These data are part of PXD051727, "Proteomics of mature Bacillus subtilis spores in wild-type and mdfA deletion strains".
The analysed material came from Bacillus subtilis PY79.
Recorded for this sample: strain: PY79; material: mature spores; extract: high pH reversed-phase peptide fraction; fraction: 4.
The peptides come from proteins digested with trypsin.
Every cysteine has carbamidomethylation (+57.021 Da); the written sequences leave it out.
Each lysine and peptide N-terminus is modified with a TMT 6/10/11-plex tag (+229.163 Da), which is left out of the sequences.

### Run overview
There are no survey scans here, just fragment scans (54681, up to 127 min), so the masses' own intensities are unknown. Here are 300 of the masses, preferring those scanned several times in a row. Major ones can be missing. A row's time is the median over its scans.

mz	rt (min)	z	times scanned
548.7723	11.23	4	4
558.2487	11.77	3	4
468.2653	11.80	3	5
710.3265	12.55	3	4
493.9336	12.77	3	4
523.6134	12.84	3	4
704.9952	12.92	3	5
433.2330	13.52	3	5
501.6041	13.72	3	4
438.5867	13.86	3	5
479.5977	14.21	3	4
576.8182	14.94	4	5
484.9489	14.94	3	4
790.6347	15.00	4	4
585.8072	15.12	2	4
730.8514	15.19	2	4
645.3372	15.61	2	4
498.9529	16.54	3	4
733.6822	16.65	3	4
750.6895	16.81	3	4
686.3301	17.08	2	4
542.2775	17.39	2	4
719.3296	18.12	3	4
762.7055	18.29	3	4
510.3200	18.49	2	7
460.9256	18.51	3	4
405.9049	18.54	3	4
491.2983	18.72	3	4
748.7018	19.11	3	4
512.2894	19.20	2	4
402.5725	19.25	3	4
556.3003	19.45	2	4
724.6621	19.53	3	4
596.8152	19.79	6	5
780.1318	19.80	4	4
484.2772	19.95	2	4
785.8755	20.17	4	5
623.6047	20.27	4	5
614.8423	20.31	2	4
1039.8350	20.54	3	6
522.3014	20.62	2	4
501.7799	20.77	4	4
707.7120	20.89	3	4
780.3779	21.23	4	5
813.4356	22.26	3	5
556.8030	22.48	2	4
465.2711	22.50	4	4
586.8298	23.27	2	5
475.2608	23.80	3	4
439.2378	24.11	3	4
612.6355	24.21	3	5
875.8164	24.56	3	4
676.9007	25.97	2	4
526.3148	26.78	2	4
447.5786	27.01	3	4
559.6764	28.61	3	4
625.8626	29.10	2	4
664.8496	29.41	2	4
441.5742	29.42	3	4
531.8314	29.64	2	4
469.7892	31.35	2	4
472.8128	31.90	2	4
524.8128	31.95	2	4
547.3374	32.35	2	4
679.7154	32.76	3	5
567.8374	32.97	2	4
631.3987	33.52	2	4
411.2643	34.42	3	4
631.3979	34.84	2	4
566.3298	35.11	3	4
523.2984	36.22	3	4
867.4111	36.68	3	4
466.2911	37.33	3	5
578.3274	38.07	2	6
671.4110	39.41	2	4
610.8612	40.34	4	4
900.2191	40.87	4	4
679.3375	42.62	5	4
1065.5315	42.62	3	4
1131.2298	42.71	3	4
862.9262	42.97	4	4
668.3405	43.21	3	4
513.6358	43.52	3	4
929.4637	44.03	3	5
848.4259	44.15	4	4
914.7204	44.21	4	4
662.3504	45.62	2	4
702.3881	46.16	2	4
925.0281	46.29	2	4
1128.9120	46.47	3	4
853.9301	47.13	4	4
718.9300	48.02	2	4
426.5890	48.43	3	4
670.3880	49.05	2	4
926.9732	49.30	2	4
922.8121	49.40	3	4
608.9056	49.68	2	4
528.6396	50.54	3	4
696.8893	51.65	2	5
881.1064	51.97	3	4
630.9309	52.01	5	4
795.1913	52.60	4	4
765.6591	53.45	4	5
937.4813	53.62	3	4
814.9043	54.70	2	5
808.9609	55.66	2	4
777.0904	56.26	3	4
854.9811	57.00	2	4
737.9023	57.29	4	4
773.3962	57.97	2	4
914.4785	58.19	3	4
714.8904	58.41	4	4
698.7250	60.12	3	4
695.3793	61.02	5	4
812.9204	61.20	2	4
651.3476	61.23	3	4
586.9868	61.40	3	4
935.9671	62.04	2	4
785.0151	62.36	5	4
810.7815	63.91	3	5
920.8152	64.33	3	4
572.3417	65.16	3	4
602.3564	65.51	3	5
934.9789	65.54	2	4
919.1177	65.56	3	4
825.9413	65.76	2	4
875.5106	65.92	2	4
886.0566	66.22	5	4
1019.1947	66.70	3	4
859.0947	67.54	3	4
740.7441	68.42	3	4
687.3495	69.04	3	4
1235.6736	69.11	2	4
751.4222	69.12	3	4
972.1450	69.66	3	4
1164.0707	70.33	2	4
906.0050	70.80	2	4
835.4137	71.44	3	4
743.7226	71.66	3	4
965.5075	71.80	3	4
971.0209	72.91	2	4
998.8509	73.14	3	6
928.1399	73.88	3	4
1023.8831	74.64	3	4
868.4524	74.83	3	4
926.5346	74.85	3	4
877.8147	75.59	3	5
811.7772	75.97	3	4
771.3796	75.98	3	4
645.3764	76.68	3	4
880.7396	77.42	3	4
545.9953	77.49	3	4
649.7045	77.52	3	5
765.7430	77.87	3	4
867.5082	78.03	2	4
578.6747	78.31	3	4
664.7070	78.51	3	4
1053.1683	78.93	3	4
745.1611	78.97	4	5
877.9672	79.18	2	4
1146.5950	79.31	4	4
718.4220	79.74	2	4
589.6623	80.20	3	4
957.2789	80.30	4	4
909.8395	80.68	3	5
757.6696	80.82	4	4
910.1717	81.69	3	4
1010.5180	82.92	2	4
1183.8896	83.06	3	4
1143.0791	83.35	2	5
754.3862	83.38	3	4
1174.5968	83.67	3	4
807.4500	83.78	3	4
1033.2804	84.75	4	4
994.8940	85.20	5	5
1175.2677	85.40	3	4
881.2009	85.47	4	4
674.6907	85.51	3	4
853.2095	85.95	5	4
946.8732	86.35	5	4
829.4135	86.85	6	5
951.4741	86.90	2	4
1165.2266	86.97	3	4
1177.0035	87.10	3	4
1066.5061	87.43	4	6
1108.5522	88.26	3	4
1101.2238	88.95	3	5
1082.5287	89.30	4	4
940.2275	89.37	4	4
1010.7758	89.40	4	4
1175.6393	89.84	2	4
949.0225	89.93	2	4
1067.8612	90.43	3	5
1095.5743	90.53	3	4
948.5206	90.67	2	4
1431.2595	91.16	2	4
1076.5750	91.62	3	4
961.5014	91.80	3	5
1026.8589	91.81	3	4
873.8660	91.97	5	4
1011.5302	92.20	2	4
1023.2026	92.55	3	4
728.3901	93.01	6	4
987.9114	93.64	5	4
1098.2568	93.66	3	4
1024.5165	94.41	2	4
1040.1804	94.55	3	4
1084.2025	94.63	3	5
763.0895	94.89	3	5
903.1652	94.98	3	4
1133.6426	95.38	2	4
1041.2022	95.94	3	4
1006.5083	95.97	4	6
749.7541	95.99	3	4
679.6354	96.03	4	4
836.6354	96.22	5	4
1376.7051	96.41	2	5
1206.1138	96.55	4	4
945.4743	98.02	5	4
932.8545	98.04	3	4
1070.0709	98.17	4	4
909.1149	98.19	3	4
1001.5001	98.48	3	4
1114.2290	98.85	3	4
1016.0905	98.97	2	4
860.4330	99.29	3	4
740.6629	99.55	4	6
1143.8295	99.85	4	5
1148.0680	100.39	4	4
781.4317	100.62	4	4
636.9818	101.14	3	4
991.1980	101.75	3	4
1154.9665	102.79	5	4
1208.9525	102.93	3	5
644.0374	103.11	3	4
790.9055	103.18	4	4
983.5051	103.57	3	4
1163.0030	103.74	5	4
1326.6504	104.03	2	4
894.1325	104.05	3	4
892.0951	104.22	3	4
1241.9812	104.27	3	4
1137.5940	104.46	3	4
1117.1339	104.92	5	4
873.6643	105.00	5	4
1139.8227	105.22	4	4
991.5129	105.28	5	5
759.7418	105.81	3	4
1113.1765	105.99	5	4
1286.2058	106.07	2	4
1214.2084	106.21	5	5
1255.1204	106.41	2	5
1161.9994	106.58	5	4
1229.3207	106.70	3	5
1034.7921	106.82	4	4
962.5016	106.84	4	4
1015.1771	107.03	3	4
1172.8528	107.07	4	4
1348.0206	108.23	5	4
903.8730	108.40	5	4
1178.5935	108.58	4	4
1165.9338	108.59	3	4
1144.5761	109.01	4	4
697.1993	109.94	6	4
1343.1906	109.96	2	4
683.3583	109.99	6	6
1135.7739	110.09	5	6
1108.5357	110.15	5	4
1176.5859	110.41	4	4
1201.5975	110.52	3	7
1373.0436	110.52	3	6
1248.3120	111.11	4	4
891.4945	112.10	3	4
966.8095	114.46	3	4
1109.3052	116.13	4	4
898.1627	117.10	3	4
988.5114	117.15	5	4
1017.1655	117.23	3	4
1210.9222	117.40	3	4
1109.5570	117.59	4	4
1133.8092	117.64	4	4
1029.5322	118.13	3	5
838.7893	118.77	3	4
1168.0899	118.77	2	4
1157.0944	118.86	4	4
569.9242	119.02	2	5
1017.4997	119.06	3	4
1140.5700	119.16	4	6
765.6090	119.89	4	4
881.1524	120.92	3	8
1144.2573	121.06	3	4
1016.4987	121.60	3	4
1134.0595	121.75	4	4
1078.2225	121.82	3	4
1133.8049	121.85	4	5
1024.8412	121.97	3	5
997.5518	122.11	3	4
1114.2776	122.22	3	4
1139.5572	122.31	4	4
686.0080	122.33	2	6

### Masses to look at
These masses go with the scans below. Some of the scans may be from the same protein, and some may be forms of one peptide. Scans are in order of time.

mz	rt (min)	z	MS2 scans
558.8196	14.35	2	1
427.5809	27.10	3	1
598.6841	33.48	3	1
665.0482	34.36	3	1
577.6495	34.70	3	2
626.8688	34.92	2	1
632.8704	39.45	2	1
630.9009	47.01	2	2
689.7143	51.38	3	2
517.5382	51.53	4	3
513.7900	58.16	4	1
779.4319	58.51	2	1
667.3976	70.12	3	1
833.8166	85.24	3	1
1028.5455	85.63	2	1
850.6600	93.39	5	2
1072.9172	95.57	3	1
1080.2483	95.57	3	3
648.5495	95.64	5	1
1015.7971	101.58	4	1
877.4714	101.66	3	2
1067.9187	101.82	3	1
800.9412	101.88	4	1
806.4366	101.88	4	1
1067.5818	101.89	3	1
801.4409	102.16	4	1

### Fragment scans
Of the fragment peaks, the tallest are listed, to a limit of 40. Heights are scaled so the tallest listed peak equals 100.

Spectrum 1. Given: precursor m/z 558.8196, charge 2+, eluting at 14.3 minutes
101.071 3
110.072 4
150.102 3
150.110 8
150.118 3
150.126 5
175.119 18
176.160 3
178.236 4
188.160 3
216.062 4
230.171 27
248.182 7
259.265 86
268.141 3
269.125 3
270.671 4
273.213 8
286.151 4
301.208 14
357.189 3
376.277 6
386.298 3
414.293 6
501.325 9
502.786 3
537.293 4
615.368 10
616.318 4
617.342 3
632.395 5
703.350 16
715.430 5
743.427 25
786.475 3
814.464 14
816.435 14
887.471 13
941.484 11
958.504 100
Plausible peptides:
1) ALSGGQAQR - confident
Protein: Glutathione/L-cysteine transport system ATP-binding/permease protein CydC (cydC, P94366)
Fragment annotation: {"101.07": "imm Q", "175.12": "y1", "230.17": "cleaved tag", "273.21": "a1", "286.15": "y2-NH3", "301.21": "b1", "357.19": "y3-NH3", "386.30": "a2", "414.29": "b2", "501.33": "b3", "615.37": "b5", "616.32": "y6", "703.35": "y7", "715.43": "a6", "743.43": "b6", "814.46": "b7", "816.44": "y8"}

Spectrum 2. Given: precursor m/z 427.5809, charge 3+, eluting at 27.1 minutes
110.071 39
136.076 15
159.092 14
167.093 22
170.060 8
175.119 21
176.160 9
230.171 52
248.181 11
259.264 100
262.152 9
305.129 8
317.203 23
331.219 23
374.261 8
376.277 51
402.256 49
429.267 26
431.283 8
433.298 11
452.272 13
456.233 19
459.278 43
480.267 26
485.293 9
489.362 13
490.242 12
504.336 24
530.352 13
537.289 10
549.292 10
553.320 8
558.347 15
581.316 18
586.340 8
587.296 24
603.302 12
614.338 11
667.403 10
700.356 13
Plausible peptides:
1) TAM[+15.9949]ENLK - confident
Protein: Uncharacterized spore protein YtfJ (ytfJ, O34806)
Fragment annotation: {"230.17": "cleaved tag", "331.22": "b1", "374.26": "a2", "376.28": "y1", "402.26": "b2", "485.29": "b3-CH4SO", "489.36": "y2", "549.29": "b3", "614.34": "b4-CH4SO"}

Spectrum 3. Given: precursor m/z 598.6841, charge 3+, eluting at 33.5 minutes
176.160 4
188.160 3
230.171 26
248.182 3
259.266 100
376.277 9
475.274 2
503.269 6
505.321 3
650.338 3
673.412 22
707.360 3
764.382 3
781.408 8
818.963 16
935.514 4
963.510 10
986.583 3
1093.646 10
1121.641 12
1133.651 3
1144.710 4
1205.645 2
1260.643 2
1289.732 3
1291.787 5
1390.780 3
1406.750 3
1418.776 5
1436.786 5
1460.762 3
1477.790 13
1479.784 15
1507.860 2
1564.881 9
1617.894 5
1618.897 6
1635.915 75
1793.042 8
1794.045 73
Plausible peptides:
1) GSEFGGKPAEK - confident
Protein: Uncharacterized spore protein YtfJ (ytfJ, O34806)
Fragment annotation: {"230.17": "cleaved tag", "376.28": "y1", "475.27": "a3", "503.27": "b3", "505.32": "y2", "650.34": "b4", "673.41": "y4", "707.36": "b5", "764.38": "b6", "1093.65": "a7", "1121.64": "b7", "1144.71": "y7", "1289.73": "b9", "1291.79": "y8", "1390.78": "a10", "1418.78": "b10", "1507.86": "y10", "1794.05": "precursor"}

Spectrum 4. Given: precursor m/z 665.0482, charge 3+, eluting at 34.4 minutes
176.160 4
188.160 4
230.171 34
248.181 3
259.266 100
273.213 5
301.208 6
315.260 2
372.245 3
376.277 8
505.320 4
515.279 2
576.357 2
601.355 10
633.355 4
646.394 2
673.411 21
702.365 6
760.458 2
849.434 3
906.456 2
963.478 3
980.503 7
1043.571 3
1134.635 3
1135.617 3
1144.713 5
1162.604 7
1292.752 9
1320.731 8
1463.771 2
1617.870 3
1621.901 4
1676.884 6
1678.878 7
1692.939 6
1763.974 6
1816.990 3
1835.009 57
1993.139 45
Compared with scan 3, this peptide measures about 199.09 Da heavier. Recurring here: that scan's y1, y2, y4 and y7. Moved by the same mass: that scan's b3 to 702.37 (b6 here), b4 to 849.43 (b7 here), b5 to 906.46 (b8 here), b6 to 963.48 (b9 here), b7 to 1320.73 (b10 here).
Plausible peptides:
1) AAGGSEFGGKPAEK - confident
Protein: Uncharacterized spore protein YtfJ (ytfJ, O34806)
Fragment annotation: {"230.17": "cleaved tag", "273.21": "a1", "301.21": "b1", "372.25": "b2", "376.28": "y1", "505.32": "y2", "576.36": "y3", "646.39": "y8²⁺", "673.41": "y4", "702.37": "b6", "849.43": "b7", "906.46": "b8", "963.48": "b9", "1144.71": "y7", "1320.73": "b10", "1617.87": "b13", "1621.90": "y12", "1692.94": "y13", "1993.14": "precursor"}

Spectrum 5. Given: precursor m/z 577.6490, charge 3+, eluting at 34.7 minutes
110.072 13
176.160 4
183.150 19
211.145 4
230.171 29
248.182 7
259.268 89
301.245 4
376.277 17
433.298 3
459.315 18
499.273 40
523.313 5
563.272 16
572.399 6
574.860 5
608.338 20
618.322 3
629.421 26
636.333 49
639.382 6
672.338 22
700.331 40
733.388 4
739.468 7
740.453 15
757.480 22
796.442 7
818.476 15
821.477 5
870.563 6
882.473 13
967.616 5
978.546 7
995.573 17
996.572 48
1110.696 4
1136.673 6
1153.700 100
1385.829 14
Plausible peptides:
1) M[+15.9949]ADHPIQGLM[+15.9949]K - fairly confident
Protein: Uncharacterized spore protein YtfJ (ytfJ, O34806)
Fragment annotation: {"110.07": "imm H", "230.17": "cleaved tag", "376.28": "y1", "459.32": "y2-CH4SO", "499.27": "b3-CH4SO", "523.31": "y2", "563.27": "b3", "572.40": "y3-CH4SO", "629.42": "y4-CH4SO", "636.33": "b4-CH4SO", "672.34": "a4", "700.33": "b4", "733.39": "b5-CH4SO", "757.48": "y5-CH4SO", "821.48": "y5", "870.56": "y6-CH4SO", "967.62": "y7-CH4SO"}

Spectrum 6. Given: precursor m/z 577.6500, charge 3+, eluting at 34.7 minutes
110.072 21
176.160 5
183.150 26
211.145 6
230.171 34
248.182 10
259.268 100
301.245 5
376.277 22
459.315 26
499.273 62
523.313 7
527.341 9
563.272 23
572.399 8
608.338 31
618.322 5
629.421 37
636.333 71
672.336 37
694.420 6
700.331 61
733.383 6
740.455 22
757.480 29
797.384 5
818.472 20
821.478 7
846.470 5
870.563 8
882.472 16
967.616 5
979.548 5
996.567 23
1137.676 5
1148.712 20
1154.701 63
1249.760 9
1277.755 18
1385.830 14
The same precursor as scan 5 and at about the same time. Recurring here: scan 5's b3, b4, y1, y2 and y5.
Plausible peptides:
1) M[+15.9949]ADHPIQGLM[+15.9949]K - confident
Protein: Uncharacterized spore protein YtfJ (ytfJ, O34806)
Fragment annotation: {"110.07": "imm H", "230.17": "cleaved tag", "376.28": "y1", "459.32": "y2-CH4SO", "499.27": "b3-CH4SO", "523.31": "y2", "563.27": "b3", "572.40": "y3-CH4SO", "629.42": "y4-CH4SO", "636.33": "b4-CH4SO", "672.34": "a4", "700.33": "b4", "733.38": "b5-CH4SO", "757.48": "y5-CH4SO", "797.38": "b5", "821.48": "y5", "846.47": "b6-CH4SO", "870.56": "y6-CH4SO", "967.62": "y7-CH4SO"}

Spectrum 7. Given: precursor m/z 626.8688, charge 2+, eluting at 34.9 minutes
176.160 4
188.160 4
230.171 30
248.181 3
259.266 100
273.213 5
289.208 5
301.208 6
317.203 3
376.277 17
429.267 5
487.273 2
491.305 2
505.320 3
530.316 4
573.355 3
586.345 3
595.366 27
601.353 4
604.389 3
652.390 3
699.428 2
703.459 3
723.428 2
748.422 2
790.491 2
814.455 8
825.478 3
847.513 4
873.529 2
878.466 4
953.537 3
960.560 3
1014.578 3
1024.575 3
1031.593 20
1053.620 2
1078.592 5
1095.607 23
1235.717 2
Plausible peptides:
1) AQTAFEK - confident
Protein: Probable polysaccharide deacetylase PdaB (pdaB, P50865)
Fragment annotation: {"230.17": "cleaved tag", "273.21": "a1", "301.21": "b1", "376.28": "y1", "429.27": "b2", "505.32": "y2", "530.32": "b3", "573.36": "a4", "601.35": "b4", "652.39": "y3", "723.43": "y4", "748.42": "b5"}

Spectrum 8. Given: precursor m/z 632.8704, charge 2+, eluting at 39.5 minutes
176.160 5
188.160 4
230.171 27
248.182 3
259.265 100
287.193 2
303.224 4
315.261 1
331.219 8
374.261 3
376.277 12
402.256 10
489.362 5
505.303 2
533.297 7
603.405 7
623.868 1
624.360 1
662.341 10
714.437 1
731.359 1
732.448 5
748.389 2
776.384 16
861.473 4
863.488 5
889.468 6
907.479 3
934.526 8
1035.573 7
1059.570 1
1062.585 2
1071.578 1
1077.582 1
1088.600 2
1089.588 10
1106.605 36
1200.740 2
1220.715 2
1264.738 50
Against scan 2, this peptide measures about 15.99 Da lighter. The peaks in common include scan 2's b1, b2, y1 and y2. Shifted by that mass: that scan's b3 to 533.30.
Plausible peptides:
1) TAMENLK - confident
Protein: Uncharacterized spore protein YtfJ (ytfJ, O34806)
Fragment annotation: {"230.17": "cleaved tag", "303.22": "a1", "331.22": "b1", "374.26": "a2", "376.28": "y1", "402.26": "b2", "489.36": "y2", "505.30": "a3", "533.30": "b3", "603.41": "y3", "623.87": "precursor-H2O²⁺", "624.36": "precursor-NH3²⁺", "662.34": "b4", "714.44": "y4-H2O", "732.45": "y4", "748.39": "a5", "776.38": "b5", "861.47": "a6", "863.49": "y5", "889.47": "b6", "934.53": "y6", "1264.74": "precursor"}

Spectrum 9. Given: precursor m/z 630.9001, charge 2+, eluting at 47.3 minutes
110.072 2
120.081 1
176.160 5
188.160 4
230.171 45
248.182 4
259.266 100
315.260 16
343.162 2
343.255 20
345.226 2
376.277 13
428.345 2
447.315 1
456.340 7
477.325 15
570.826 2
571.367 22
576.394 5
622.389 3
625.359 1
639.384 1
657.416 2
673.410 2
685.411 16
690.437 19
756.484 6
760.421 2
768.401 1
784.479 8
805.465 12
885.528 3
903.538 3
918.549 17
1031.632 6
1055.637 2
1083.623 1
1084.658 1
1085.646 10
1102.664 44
Plausible peptides:
1) IIDNVTK - confident
Protein: Probable polysaccharide deacetylase PdaB (pdaB, P50865)
Fragment annotation: {"230.17": "cleaved tag", "315.26": "a1", "343.16": "internal IDN", "343.26": "b1", "376.28": "y1", "428.35": "a2", "456.34": "b2", "477.33": "y2", "571.37": "b3", "576.39": "y3", "622.39": "precursor-NH3²⁺", "657.42": "a4", "673.41": "y4-NH3", "685.41": "b4", "690.44": "y4", "756.48": "a5", "784.48": "b5", "805.47": "y5", "885.53": "b6", "918.55": "y6"}

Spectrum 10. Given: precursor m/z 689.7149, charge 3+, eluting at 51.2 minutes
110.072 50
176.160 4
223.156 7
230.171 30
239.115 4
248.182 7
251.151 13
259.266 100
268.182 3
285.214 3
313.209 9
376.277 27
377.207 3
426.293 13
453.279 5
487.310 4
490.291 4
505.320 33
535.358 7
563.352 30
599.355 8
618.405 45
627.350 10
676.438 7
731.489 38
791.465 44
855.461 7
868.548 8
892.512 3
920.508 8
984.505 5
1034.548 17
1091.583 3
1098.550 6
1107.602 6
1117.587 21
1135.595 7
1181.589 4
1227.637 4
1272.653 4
Plausible peptides:
1) M[+15.9949]LHLDENTHLIEK - tentative
2) M[+15.9949]IHLDENTHLIEK - tentative
Protein: Uncharacterized spore protein YtfJ (ytfJ, O34806)
Fragment annotation for the leading candidate: {"110.07": "imm H", "223.16": "internal LH-CO", "230.17": "cleaved tag", "239.12": "internal TH", "251.15": "internal LH", "376.28": "y1", "377.21": "b1", "426.29": "b2-CH4SO", "487.31": "y2-H2O", "490.29": "b2", "505.32": "y2", "563.35": "b3-CH4SO", "599.36": "a3", "618.41": "y3", "627.35": "b3", "676.44": "b4-CH4SO", "731.49": "y4", "791.47": "b5-CH4SO", "855.46": "b5", "868.55": "y5", "920.51": "b6-CH4SO", "984.51": "b6", "1034.55": "b7-CH4SO", "1098.55": "b7", "1135.60": "b8-CH4SO", "1181.59": "b8-H2O", "1272.65": "b9-CH4SO"}

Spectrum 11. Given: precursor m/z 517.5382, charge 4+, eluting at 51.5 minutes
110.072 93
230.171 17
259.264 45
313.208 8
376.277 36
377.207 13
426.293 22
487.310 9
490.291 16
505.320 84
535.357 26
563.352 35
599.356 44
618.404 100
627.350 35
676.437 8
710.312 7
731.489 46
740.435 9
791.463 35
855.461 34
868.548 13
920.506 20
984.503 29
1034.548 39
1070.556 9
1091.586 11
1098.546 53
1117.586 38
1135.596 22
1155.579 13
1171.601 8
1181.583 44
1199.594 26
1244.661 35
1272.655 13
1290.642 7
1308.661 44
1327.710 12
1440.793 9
Plausible peptides:
1) M[+15.9949]LHLDENTHLIEK - tentative
2) M[+15.9949]IHLDENTHLIEK - tentative
Protein: Uncharacterized spore protein YtfJ (ytfJ, O34806)
Fragment annotation for the leading candidate: {"110.07": "imm H", "230.17": "cleaved tag", "376.28": "y1", "377.21": "b1", "426.29": "b2-CH4SO", "487.31": "y2-H2O", "490.29": "b2", "505.32": "y2", "563.35": "b3-CH4SO", "599.36": "a3", "618.40": "y3", "627.35": "b3", "676.44": "b4-CH4SO", "731.49": "y4", "740.44": "b4", "791.46": "b5-CH4SO", "855.46": "b5", "868.55": "y5", "920.51": "b6-CH4SO", "984.50": "b6", "1034.55": "b7-CH4SO", "1070.56": "a7", "1098.55": "b7", "1135.60": "b8-CH4SO", "1171.60": "a8", "1181.58": "b8-H2O", "1199.59": "b8", "1272.66": "b9-CH4SO", "1327.71": "y9", "1440.79": "y10"}

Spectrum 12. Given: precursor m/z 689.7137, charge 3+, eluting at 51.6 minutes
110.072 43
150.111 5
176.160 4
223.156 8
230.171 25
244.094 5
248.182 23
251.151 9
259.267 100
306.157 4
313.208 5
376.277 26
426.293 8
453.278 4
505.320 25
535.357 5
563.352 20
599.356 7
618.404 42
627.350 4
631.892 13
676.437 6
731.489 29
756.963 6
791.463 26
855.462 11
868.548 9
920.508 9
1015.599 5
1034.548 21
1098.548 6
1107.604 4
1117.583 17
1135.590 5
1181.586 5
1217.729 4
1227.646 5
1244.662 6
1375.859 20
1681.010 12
Plausible peptides:
1) M[+15.9949]LHLDENTHLIEK - tentative
2) M[+15.9949]IHLDENTHLIEK - tentative
Protein: Uncharacterized spore protein YtfJ (ytfJ, O34806)
Fragment annotation for the leading candidate: {"110.07": "imm H", "230.17": "cleaved tag", "376.28": "y1", "426.29": "b2-CH4SO", "505.32": "y2", "563.35": "b3-CH4SO", "599.36": "a3", "618.40": "y3", "627.35": "b3", "676.44": "b4-CH4SO", "731.49": "y4", "791.46": "b5-CH4SO", "855.46": "b5", "868.55": "y5", "920.51": "b6-CH4SO", "1034.55": "b7-CH4SO", "1098.55": "b7", "1135.59": "b8-CH4SO", "1181.59": "b8-H2O"}

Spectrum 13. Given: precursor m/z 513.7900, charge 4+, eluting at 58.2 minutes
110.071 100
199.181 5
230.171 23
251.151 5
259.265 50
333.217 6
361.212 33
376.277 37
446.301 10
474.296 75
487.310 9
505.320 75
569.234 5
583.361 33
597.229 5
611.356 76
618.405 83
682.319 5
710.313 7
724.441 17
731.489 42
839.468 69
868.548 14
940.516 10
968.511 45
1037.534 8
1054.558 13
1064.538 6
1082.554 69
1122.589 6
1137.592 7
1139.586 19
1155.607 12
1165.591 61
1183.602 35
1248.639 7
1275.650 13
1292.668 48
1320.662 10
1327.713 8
Plausible peptides:
1) MLHLDENTHLIEK picked at isotope +1 - tentative
2) MIHLDENTHLIEK picked at isotope +1 - tentative
Protein: Uncharacterized spore protein YtfJ (ytfJ, O34806)
Fragment annotation for the leading candidate: {"110.07": "imm H", "230.17": "cleaved tag", "251.15": "internal LH", "333.22": "a1", "361.21": "b1", "376.28": "y1", "446.30": "a2", "474.30": "b2", "487.31": "y2-H2O", "505.32": "y2", "583.36": "a3", "611.36": "b3", "618.41": "y3", "724.44": "b4", "731.49": "y4", "839.47": "b5", "868.55": "y5", "940.52": "a6", "968.51": "b6", "1054.56": "a7", "1064.54": "b7-H2O", "1082.55": "b7", "1155.61": "a8", "1165.59": "b8-H2O", "1183.60": "b8", "1292.67": "a9", "1320.66": "b9", "1327.71": "y9"}

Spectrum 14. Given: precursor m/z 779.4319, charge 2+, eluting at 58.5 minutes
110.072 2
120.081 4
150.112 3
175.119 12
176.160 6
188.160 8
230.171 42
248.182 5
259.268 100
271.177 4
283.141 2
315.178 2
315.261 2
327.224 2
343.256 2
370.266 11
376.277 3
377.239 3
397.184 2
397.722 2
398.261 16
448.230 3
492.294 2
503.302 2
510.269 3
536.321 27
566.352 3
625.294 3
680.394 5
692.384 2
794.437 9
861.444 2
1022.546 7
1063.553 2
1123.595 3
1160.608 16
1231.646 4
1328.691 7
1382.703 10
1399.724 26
Plausible peptides: unidentified

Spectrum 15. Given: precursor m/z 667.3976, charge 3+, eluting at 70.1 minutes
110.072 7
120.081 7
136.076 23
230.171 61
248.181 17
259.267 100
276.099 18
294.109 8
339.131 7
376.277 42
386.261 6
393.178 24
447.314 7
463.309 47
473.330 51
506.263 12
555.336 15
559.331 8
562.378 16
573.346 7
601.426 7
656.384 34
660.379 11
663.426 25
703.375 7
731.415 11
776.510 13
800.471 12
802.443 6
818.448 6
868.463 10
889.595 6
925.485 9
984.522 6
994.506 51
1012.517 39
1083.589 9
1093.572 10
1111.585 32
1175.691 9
Plausible peptides:
1) PVETPDGSVILTVSK - confident
Protein: Uncharacterized spore protein YtfJ (ytfJ, O34806)
Fragment annotation: {"230.17": "cleaved tag", "376.28": "y1", "463.31": "y2", "555.34": "b3", "562.38": "y3", "656.38": "b4", "663.43": "y4", "776.51": "y5", "868.46": "b6", "889.60": "y6", "925.49": "b7", "984.52": "a8", "994.51": "b8-H2O", "1012.52": "b8", "1083.59": "a9", "1093.57": "b9-H2O", "1111.59": "b9"}

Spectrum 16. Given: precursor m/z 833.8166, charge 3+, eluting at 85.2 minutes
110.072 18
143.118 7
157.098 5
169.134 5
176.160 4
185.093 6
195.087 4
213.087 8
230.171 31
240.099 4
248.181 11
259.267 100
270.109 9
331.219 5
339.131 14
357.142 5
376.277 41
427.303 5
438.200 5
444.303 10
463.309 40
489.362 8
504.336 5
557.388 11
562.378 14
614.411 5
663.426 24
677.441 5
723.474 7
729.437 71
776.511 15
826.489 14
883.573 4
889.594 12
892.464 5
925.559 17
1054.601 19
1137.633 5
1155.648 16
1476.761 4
Against scan 15, the neutral mass is about 499.26 Da heavier. The peaks in common include scan 15's y1, y2, y3, y4, y5 and y6. Shifted by that mass: scan 15's b3 to 1054.60 (b8 here), b4 to 1155.65 (b9 here).
Plausible peptides:
1) TIIGDPVETPDGSVILTVSK - confident
Protein: Uncharacterized spore protein YtfJ (ytfJ, O34806)
Fragment annotation: {"185.09": "internal DP-CO", "213.09": "internal DP", "230.17": "cleaved tag", "270.11": "internal GDP", "331.22": "b1", "357.14": "internal PDGS", "376.28": "y1", "444.30": "b2", "463.31": "y2", "557.39": "b3", "562.38": "y3", "614.41": "b4", "663.43": "y4", "729.44": "b5", "776.51": "y5", "826.49": "b6", "889.59": "y6", "925.56": "b7", "1054.60": "b8", "1137.63": "b9-H2O", "1155.65": "b9"}

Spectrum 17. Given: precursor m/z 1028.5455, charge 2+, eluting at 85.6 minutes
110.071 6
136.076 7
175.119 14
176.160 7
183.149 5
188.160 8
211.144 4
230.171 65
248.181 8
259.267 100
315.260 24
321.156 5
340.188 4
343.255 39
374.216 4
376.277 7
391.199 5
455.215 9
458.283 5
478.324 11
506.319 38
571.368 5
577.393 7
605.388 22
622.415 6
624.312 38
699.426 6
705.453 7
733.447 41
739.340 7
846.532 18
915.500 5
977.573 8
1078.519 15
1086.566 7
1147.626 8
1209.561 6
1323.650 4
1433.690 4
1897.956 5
Plausible peptides: unidentified

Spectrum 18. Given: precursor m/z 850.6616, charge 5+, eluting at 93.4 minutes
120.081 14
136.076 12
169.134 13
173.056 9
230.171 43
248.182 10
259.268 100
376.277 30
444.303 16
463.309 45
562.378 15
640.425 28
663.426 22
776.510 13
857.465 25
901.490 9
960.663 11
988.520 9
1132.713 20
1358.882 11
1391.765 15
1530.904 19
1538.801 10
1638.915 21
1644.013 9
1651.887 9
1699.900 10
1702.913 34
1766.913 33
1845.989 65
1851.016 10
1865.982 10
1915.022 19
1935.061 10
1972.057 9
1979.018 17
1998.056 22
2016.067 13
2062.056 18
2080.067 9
Relative to scan 16, this peptide measures about 1749.84 Da heavier. Shared peaks include scan 16's y1, y2, y3, y4 and y5.
Plausible peptides:
1) TAM[+15.9949]ENLKEM[+15.9949]IDVNTIIGDPVETPDGSVILTVSK - fairly confident
Protein: Uncharacterized spore protein YtfJ (ytfJ, O34806)
Fragment annotation: {"230.17": "cleaved tag", "376.28": "y1", "463.31": "y2", "562.38": "y3", "663.43": "y4", "776.51": "y5", "1132.71": "y9", "1391.77": "b8", "1538.80": "b9", "1651.89": "b10", "1702.91": "b11-CH4SO", "1766.91": "b11", "1851.02": "y30²⁺", "1865.98": "b12"}

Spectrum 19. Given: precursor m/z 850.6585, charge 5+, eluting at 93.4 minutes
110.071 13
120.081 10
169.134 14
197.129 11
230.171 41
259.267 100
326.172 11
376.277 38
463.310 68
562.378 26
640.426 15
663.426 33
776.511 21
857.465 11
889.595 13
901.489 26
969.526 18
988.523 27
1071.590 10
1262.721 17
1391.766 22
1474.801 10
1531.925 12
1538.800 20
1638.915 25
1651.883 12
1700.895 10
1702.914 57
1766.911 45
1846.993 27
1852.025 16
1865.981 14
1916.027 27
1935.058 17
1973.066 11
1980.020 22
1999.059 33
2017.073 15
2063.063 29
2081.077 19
The same precursor as scan 18 and at about the same time. The peaks in common include that scan's b10, b11, b12, y1, y2, y3, y4 and y5.
Plausible peptides:
1) TAM[+15.9949]ENLKEM[+15.9949]IDVNTIIGDPVETPDGSVILTVSK - fairly confident
Protein: Uncharacterized spore protein YtfJ (ytfJ, O34806)
Fragment annotation: {"169.13": "internal PV-CO", "197.13": "internal PV", "230.17": "cleaved tag", "326.17": "internal PVE", "376.28": "y1", "463.31": "y2", "562.38": "y3", "663.43": "y4", "776.51": "y5", "889.60": "y6", "1262.72": "b7", "1391.77": "b8", "1474.80": "b9-CH4SO", "1538.80": "b9", "1651.88": "b10", "1702.91": "b11-CH4SO", "1766.91": "b11", "1865.98": "b12", "1916.03": "y31-NH3²⁺", "1980.02": "b13", "2017.07": "b14-CH4SO", "2063.06": "b14-H2O", "2081.08": "b14"}

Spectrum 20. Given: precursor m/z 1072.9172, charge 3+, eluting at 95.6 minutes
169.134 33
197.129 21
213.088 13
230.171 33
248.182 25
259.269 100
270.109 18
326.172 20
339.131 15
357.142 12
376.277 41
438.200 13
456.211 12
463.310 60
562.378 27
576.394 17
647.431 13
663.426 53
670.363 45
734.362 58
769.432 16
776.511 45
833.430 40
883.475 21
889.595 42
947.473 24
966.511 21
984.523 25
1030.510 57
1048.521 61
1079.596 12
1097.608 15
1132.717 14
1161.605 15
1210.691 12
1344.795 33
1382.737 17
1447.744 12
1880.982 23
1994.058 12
Relative to scan 19, the neutral mass is about 1032.53 Da lighter. Recurring here: scan 19's y1, y2, y3, y4, y5 and y6. Shifted by that mass: scan 19's b13 to 947.47 (b6 here).
Plausible peptides:
1) EM[+15.9949]IDVNTIIGDPVETPDGSVILTVSK - confident
Protein: Uncharacterized spore protein YtfJ (ytfJ, O34806)
Fragment annotation: {"169.13": "internal PV-CO", "197.13": "internal PV", "213.09": "internal DP", "230.17": "cleaved tag", "270.11": "internal GDP", "326.17": "internal PVE", "357.14": "internal PDGS", "376.28": "y1", "456.21": "internal PDGSV", "463.31": "y2", "562.38": "y3", "663.43": "y4", "670.36": "b4-CH4SO", "734.36": "b4", "769.43": "b5-CH4SO", "776.51": "y5", "833.43": "b5", "883.48": "b6-CH4SO", "889.60": "y6", "947.47": "b6", "984.52": "b7-CH4SO", "1030.51": "b7-H2O", "1048.52": "b7", "1097.61": "b8-CH4SO", "1132.72": "y9", "1161.61": "b8", "1210.69": "b9-CH4SO", "1344.80": "y11", "1382.74": "b11-CH4SO"}

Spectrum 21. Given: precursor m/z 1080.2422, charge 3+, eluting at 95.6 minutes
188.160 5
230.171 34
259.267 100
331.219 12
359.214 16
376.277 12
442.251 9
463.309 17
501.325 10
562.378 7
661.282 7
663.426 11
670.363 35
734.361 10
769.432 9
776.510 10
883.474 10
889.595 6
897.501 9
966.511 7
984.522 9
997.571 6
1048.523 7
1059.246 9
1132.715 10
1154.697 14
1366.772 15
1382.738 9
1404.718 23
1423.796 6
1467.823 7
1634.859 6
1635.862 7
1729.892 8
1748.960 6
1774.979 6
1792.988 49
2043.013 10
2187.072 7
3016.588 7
Relative to scan 20, this peptide measures about 21.97 Da heavier. Shared peaks include scan 20's b7, y1, y2, y3, y4, y5, y6 and y9. Moved by the same mass: scan 20's y11 to 1366.77.
Plausible peptides:
1) EM[+15.9949]IDVNTIIGDPVETPDGSVILTVSK with a sodium ion in place of a proton (+21.982 Da) (unlocalised) - fairly confident
Protein: Uncharacterized spore protein YtfJ (ytfJ, O34806)
Fragment annotation: {"230.17": "cleaved tag", "331.22": "a1", "359.21": "b1", "376.28": "y1", "442.25": "b2-CH4SO", "463.31": "y2", "562.38": "y3", "661.28": "internal PVETPD[+21.9819]", "663.43": "y4", "670.36": "b4-CH4SO", "734.36": "b4", "769.43": "b5-CH4SO", "776.51": "y5", "883.47": "b6-CH4SO", "889.60": "y6", "984.52": "b7-CH4SO", "1048.52": "b7", "1132.72": "y9", "1366.77": "y11", "1382.74": "b11-CH4SO", "1467.82": "y12", "1774.98": "y15-H2O", "1792.99": "y15", "2043.01": "b17-CH4SO", "2187.07": "b19-CH4SO"}

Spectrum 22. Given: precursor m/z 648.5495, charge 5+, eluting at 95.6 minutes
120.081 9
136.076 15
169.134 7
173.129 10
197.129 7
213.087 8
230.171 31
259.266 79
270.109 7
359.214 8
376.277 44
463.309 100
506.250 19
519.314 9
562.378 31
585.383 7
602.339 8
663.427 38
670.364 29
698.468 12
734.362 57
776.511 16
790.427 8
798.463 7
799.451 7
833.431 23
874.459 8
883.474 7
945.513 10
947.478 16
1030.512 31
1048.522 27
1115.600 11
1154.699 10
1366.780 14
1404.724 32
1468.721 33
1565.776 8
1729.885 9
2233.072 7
Same neutral mass as scan 21, at another charge and at about the same time. A modification may sit on another residue here, which would move the fragments between the two sites. Recurring here: that scan's b1, b4, b7, y1, y2, y3, y4 and y5.
Plausible peptides:
1) EM[+15.9949]IDVNTIIGDPVETPDGSVILTVSK, carrying a sodium ion in place of a proton (+21.982 Da) at an undetermined site - fairly confident
Protein: Uncharacterized spore protein YtfJ (ytfJ, O34806)
Fragment annotation: {"169.13": "internal PV-CO", "197.13": "internal PV", "213.09": "internal PD", "230.17": "cleaved tag", "270.11": "internal PDG", "359.21": "b1", "376.28": "y1", "463.31": "y2", "506.25": "b2", "562.38": "y3", "663.43": "y4", "670.36": "b4-CH4SO", "734.36": "b4", "776.51": "y5", "833.43": "b5", "883.47": "b6-CH4SO", "945.51": "y16-H2O²⁺", "947.48": "b6", "1030.51": "b7-H2O", "1048.52": "b7", "1404.72": "b11-CH4SO", "1468.72": "b11", "1565.78": "b12", "1729.89": "b14-CH4SO", "2233.07": "b19-H2O"}

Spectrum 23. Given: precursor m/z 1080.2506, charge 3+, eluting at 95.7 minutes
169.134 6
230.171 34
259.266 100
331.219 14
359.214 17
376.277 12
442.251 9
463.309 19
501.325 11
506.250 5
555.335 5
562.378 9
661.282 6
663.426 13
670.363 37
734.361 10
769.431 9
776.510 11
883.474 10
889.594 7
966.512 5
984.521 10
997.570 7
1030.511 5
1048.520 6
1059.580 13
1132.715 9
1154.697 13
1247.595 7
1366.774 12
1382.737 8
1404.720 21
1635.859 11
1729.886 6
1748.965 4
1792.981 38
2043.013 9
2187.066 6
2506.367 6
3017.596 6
Same neutral mass as scan 22, in a different charge state and at about the same time. A modification may sit on another residue here, which would move the fragments between the two sites. Recurring here: that scan's b2, b4, b7, y1, y2, y3, y4 and y5.
Plausible peptides:
1) EM[+15.9949]IDVNTIIGDPVETPDGSVILTVSK with a sodium ion in place of a proton (+21.982 Da) (unlocalised) - fairly confident
Protein: Uncharacterized spore protein YtfJ (ytfJ, O34806)
Fragment annotation: {"230.17": "cleaved tag", "331.22": "a1", "359.21": "b1", "376.28": "y1", "442.25": "b2-CH4SO", "463.31": "y2", "506.25": "b2", "555.34": "b3-CH4SO", "562.38": "y3", "661.28": "internal PVETPD[+21.9819]", "663.43": "y4", "670.36": "b4-CH4SO", "734.36": "b4", "769.43": "b5-CH4SO", "776.51": "y5", "883.47": "b6-CH4SO", "889.59": "y6", "984.52": "b7-CH4SO", "1030.51": "b7-H2O", "1048.52": "b7", "1132.72": "y9", "1366.77": "y11", "1382.74": "b11-CH4SO", "1792.98": "y15", "2043.01": "b17-CH4SO", "2187.07": "b19-CH4SO"}

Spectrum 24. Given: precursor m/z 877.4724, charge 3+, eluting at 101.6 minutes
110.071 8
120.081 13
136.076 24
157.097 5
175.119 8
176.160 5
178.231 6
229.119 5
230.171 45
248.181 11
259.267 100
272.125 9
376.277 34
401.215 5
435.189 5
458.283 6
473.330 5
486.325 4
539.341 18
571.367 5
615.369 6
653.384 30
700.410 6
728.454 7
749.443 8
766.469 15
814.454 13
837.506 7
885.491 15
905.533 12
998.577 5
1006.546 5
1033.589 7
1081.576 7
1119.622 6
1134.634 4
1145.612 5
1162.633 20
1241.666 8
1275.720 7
Plausible peptides:
1) EVLENALIDYPGTLLFVSHDR - fairly confident
Protein: Putative ATP-binding protein YdiF (ydiF, O05519)
Fragment annotation: {"110.07": "imm H", "120.08": "imm F", "136.08": "imm Y", "175.12": "y1", "230.17": "cleaved tag", "458.28": "b2", "571.37": "b3", "700.41": "b4", "814.45": "b5", "885.49": "b6", "998.58": "b7", "1162.63": "b19-NH3²⁺", "1241.67": "y11"}

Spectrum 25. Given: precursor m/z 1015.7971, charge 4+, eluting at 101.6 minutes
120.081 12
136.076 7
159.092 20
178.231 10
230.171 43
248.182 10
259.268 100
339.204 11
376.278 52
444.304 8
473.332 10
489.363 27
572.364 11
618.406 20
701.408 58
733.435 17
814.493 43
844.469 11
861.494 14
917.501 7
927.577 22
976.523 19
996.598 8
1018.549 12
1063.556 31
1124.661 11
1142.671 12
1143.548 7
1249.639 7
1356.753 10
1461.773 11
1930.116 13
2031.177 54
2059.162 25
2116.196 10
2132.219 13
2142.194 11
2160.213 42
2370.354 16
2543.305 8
Plausible peptides:
1) TIQEILSQPGFKEETPLQLEAWSDQDELK - confident
Protein: Glutathione/L-cysteine transport system ATP-binding/permease protein CydC (cydC, P94366)
Fragment annotation: {"120.08": "imm F", "159.09": "imm W", "230.17": "cleaved tag", "339.20": "internal PLQ", "376.28": "y1", "444.30": "b2", "489.36": "y2", "572.36": "b3", "618.41": "y3", "701.41": "b4", "733.44": "y4", "814.49": "b5", "844.47": "y5-NH3", "861.49": "y5", "917.50": "internal PGFKEE", "927.58": "b6", "976.52": "y6", "996.60": "b7-H2O", "1063.56": "y7", "1124.66": "b8-H2O", "1142.67": "b8", "1249.64": "y8", "1930.12": "b13", "2031.18": "a14", "2059.16": "b14", "2132.22": "a15", "2142.19": "b15-H2O", "2160.21": "b15", "2370.35": "b17"}

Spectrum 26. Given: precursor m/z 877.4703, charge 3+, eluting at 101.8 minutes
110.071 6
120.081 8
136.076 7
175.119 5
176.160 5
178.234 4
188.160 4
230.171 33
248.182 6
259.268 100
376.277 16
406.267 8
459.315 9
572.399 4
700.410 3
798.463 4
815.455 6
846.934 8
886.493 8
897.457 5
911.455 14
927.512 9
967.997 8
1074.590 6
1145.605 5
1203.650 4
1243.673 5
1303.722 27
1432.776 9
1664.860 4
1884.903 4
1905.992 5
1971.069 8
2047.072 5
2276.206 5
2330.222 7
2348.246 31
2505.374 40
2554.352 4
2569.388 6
Plausible peptides:
1) EVLENALIDYPGTLLFVSHDR - tentative
Protein: Putative ATP-binding protein YdiF (ydiF, O05519), if the peptide is right
Fragment annotation: {"110.07": "imm H", "120.08": "imm F", "136.08": "imm Y", "175.12": "y1", "230.17": "cleaved tag", "700.41": "b4"}

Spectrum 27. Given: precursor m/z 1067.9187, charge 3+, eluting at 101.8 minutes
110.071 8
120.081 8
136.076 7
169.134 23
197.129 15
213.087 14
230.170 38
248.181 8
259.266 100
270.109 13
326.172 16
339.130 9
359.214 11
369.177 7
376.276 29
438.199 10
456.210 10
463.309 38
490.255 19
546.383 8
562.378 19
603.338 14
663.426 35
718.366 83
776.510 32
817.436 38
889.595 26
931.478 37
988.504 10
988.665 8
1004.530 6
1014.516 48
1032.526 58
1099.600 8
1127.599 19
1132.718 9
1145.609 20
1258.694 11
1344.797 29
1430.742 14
Plausible peptides:
1) EMIDVNTIIGDPVETPDGSVILTVSK picked at isotope +1 - confident
Protein: Uncharacterized spore protein YtfJ (ytfJ, O34806)
Fragment annotation: {"169.13": "internal PV-CO", "197.13": "internal PV", "213.09": "internal DP", "230.17": "cleaved tag", "270.11": "internal GDP", "326.17": "internal PVE", "359.21": "b1", "369.18": "internal GDPV", "376.28": "y1", "456.21": "internal PDGSV", "463.31": "y2", "490.26": "b2", "562.38": "y3", "603.34": "b3", "663.43": "y4", "718.37": "b4", "776.51": "y5", "817.44": "b5", "889.60": "y6", "931.48": "b6", "988.67": "y7", "1004.53": "a7", "1014.52": "b7-H2O", "1032.53": "b7", "1127.60": "b8-H2O", "1132.72": "y9", "1145.61": "b8", "1258.69": "b9", "1344.80": "y11", "1430.74": "b11"}

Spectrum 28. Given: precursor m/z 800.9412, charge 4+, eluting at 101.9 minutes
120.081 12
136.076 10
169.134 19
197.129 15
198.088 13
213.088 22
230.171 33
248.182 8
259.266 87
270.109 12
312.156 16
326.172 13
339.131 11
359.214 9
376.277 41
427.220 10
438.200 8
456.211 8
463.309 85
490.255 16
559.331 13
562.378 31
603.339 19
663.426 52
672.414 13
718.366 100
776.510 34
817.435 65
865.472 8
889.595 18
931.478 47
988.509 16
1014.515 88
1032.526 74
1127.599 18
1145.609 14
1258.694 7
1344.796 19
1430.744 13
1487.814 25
Compared with scan 20, this peptide measures about 15.99 Da lighter. Shared peaks include scan 20's y1, y2, y3, y4, y5, y6 and y11. Moved by the same mass: that scan's b4 to 718.37, b5 to 817.44, b6 to 931.48, b7 to 1032.53, b8 to 1145.61.
Plausible peptides:
1) EMIDVNTIIGDPVETPDGSVILTVSK - confident
Protein: Uncharacterized spore protein YtfJ (ytfJ, O34806)
Fragment annotation: {"169.13": "internal PV-CO", "197.13": "internal PV", "213.09": "internal DP", "230.17": "cleaved tag", "270.11": "internal GDP", "312.16": "internal DPV", "326.17": "internal PVE", "359.21": "b1", "376.28": "y1", "427.22": "internal PVET", "456.21": "internal PDGSV", "463.31": "y2", "490.26": "b2", "562.38": "y3", "603.34": "b3", "663.43": "y4", "718.37": "b4", "776.51": "y5", "817.44": "b5", "889.60": "y6", "931.48": "b6", "1014.52": "b7-H2O", "1032.53": "b7", "1127.60": "b8-H2O", "1145.61": "b8", "1258.69": "b9", "1344.80": "y11", "1430.74": "b11"}

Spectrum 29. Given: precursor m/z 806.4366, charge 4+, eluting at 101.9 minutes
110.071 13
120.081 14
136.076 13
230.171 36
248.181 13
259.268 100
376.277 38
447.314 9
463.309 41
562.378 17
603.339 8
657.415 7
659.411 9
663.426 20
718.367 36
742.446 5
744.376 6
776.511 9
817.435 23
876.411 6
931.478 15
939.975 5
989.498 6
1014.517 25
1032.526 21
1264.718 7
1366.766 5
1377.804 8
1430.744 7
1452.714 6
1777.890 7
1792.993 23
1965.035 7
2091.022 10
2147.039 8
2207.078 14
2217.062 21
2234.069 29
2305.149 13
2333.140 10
Relative to scan 21, the neutral mass is about 15.99 Da lighter. Recurring here: scan 21's y1, y2, y3, y4 and y5. Moved by the same mass: scan 21's b4 to 718.37, b7 to 1032.53.
Plausible peptides:
1) EMIDVNTIIGDPVETPDGSVILTVSK plus a sodium ion in place of a proton (+21.982 Da), site not determined - fairly confident
Protein: Uncharacterized spore protein YtfJ (ytfJ, O34806)
Fragment annotation: {"230.17": "cleaved tag", "376.28": "y1", "463.31": "y2", "562.38": "y3", "603.34": "b3", "663.43": "y4", "718.37": "b4", "776.51": "y5", "817.44": "b5", "931.48": "b6", "1014.52": "b7-H2O", "1032.53": "b7", "1452.71": "b11", "1777.89": "b14", "1965.04": "y17", "2091.02": "b17", "2217.06": "b19-H2O"}

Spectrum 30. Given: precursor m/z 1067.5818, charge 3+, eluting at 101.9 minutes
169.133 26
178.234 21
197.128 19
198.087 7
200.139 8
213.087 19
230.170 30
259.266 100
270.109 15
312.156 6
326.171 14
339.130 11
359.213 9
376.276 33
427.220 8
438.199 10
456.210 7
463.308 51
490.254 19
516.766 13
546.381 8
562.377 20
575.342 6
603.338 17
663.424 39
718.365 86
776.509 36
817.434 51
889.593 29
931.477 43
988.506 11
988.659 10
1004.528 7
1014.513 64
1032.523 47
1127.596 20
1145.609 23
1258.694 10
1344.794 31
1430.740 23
The same neutral mass as scan 28, in a different charge state and at about the same time. Shared peaks include that scan's b11, y1, y2, y3, y4, y5, y6 and y11.
Plausible peptides:
1) EMIDVNTIIGDPVETPDGSVILTVSK - confident
Protein: Uncharacterized spore protein YtfJ (ytfJ, O34806)
Fragment annotation: {"169.13": "internal PV-CO", "197.13": "internal PV", "213.09": "internal DP", "230.17": "cleaved tag", "270.11": "internal GDP", "312.16": "internal DPV", "326.17": "internal PVE", "359.21": "b1", "376.28": "y1", "427.22": "internal PVET", "456.21": "internal PDGSV", "463.31": "y2", "490.25": "b2", "562.38": "y3", "575.34": "a3", "603.34": "b3", "663.42": "y4", "718.37": "b4", "776.51": "y5", "817.43": "b5", "889.59": "y6", "931.48": "b6", "988.66": "y7", "1004.53": "a7", "1014.51": "b7-H2O", "1032.52": "b7", "1127.60": "b8-H2O", "1145.61": "b8", "1258.69": "b9", "1344.79": "y11", "1430.74": "b11"}

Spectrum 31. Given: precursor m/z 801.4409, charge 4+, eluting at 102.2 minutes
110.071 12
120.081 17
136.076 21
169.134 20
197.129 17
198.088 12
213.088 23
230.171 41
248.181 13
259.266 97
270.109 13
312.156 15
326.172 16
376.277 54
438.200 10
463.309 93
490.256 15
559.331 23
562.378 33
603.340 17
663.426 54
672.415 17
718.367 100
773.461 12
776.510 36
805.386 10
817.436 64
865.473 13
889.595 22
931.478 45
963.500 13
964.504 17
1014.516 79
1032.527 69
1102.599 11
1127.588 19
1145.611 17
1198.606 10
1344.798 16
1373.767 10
Plausible peptides:
1) EMIDVNTIIGDPVETPDGSVILTVSK picked at isotope +2 - confident
Protein: Uncharacterized spore protein YtfJ (ytfJ, O34806)
Fragment annotation: {"169.13": "internal PV-CO", "197.13": "internal PV", "213.09": "internal DP", "230.17": "cleaved tag", "270.11": "internal GDP", "312.16": "internal DPV", "326.17": "internal PVE", "376.28": "y1", "463.31": "y2", "490.26": "b2", "562.38": "y3", "603.34": "b3", "663.43": "y4", "718.37": "b4", "776.51": "y5", "817.44": "b5", "889.60": "y6", "931.48": "b6", "1014.52": "b7-H2O", "1032.53": "b7", "1145.61": "b8", "1344.80": "y11"}

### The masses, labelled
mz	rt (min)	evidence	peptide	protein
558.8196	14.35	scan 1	ALSGGQAQR	cydC
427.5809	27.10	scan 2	TAM[+15.9949]ENLK	ytfJ
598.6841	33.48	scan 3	GSEFGGKPAEK	ytfJ
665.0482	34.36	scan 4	AAGGSEFGGKPAEK	ytfJ
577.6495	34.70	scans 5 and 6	M[+15.9949]ADHPIQGLM[+15.9949]K	ytfJ
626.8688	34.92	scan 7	AQTAFEK	pdaB
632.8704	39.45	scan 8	TAMENLK	ytfJ
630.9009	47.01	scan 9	IIDNVTK	pdaB
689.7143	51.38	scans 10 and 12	M[+15.9949]LHLDENTHLIEK (I or L uncertain)	ytfJ
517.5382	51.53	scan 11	M[+15.9949]LHLDENTHLIEK (I or L uncertain)	ytfJ
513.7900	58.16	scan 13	MLHLDENTHLIEK picked at isotope +1 (I or L uncertain)	ytfJ
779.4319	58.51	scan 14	unknown	-
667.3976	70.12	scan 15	PVETPDGSVILTVSK	ytfJ
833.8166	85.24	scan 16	TIIGDPVETPDGSVILTVSK	ytfJ
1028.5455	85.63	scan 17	unknown	-
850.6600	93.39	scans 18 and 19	TAM[+15.9949]ENLKEM[+15.9949]IDVNTIIGDPVETPDGSVILTVSK	ytfJ
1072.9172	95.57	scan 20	EM[+15.9949]IDVNTIIGDPVETPDGSVILTVSK	ytfJ
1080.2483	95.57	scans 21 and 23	EM[+15.9949]IDVNTIIGDPVETPDGSVILTVSK + a sodium ion in place of a proton (+21.982 Da) (site open)	ytfJ
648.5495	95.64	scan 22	EM[+15.9949]IDVNTIIGDPVETPDGSVILTVSK plus a sodium ion in place of a proton (+21.982 Da), site not determined	ytfJ
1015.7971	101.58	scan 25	TIQEILSQPGFKEETPLQLEAWSDQDELK	cydC
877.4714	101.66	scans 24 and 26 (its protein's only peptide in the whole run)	EVLENALIDYPGTLLFVSHDR	ydiF (rests on one peptide)
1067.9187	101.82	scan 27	EMIDVNTIIGDPVETPDGSVILTVSK picked at isotope +1	ytfJ
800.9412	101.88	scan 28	EMIDVNTIIGDPVETPDGSVILTVSK	ytfJ
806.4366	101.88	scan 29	EMIDVNTIIGDPVETPDGSVILTVSK with a sodium ion in place of a proton (+21.982 Da) (unlocalised)	ytfJ
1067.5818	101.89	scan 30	EMIDVNTIIGDPVETPDGSVILTVSK	ytfJ
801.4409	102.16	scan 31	EMIDVNTIIGDPVETPDGSVILTVSK picked at isotope +2	ytfJ

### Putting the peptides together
- Scans 1 and 25: 2 peptides of Glutathione/L-cysteine transport system ATP-binding/permease protein CydC (cydC, P94366). These scans cover residues 305-333 and 463-471 of its 567 residues.
- Scans 2, 3, 4, 5, 6, 8, 10, 11, 12, 13, 15, 16, 18, 19, 20, 21, 22, 23, 27, 28, 29, 30 and 31: 9 peptides of Uncharacterized spore protein YtfJ (ytfJ, O34806). These scans cover residues 1-44, 50-63 and 102-114 of its 151 residues.
- Scans 7 and 9: 2 peptides of Probable polysaccharide deacetylase PdaB (pdaB, P50865). These scans cover residues 138-144 and 193-199 of its 254 residues.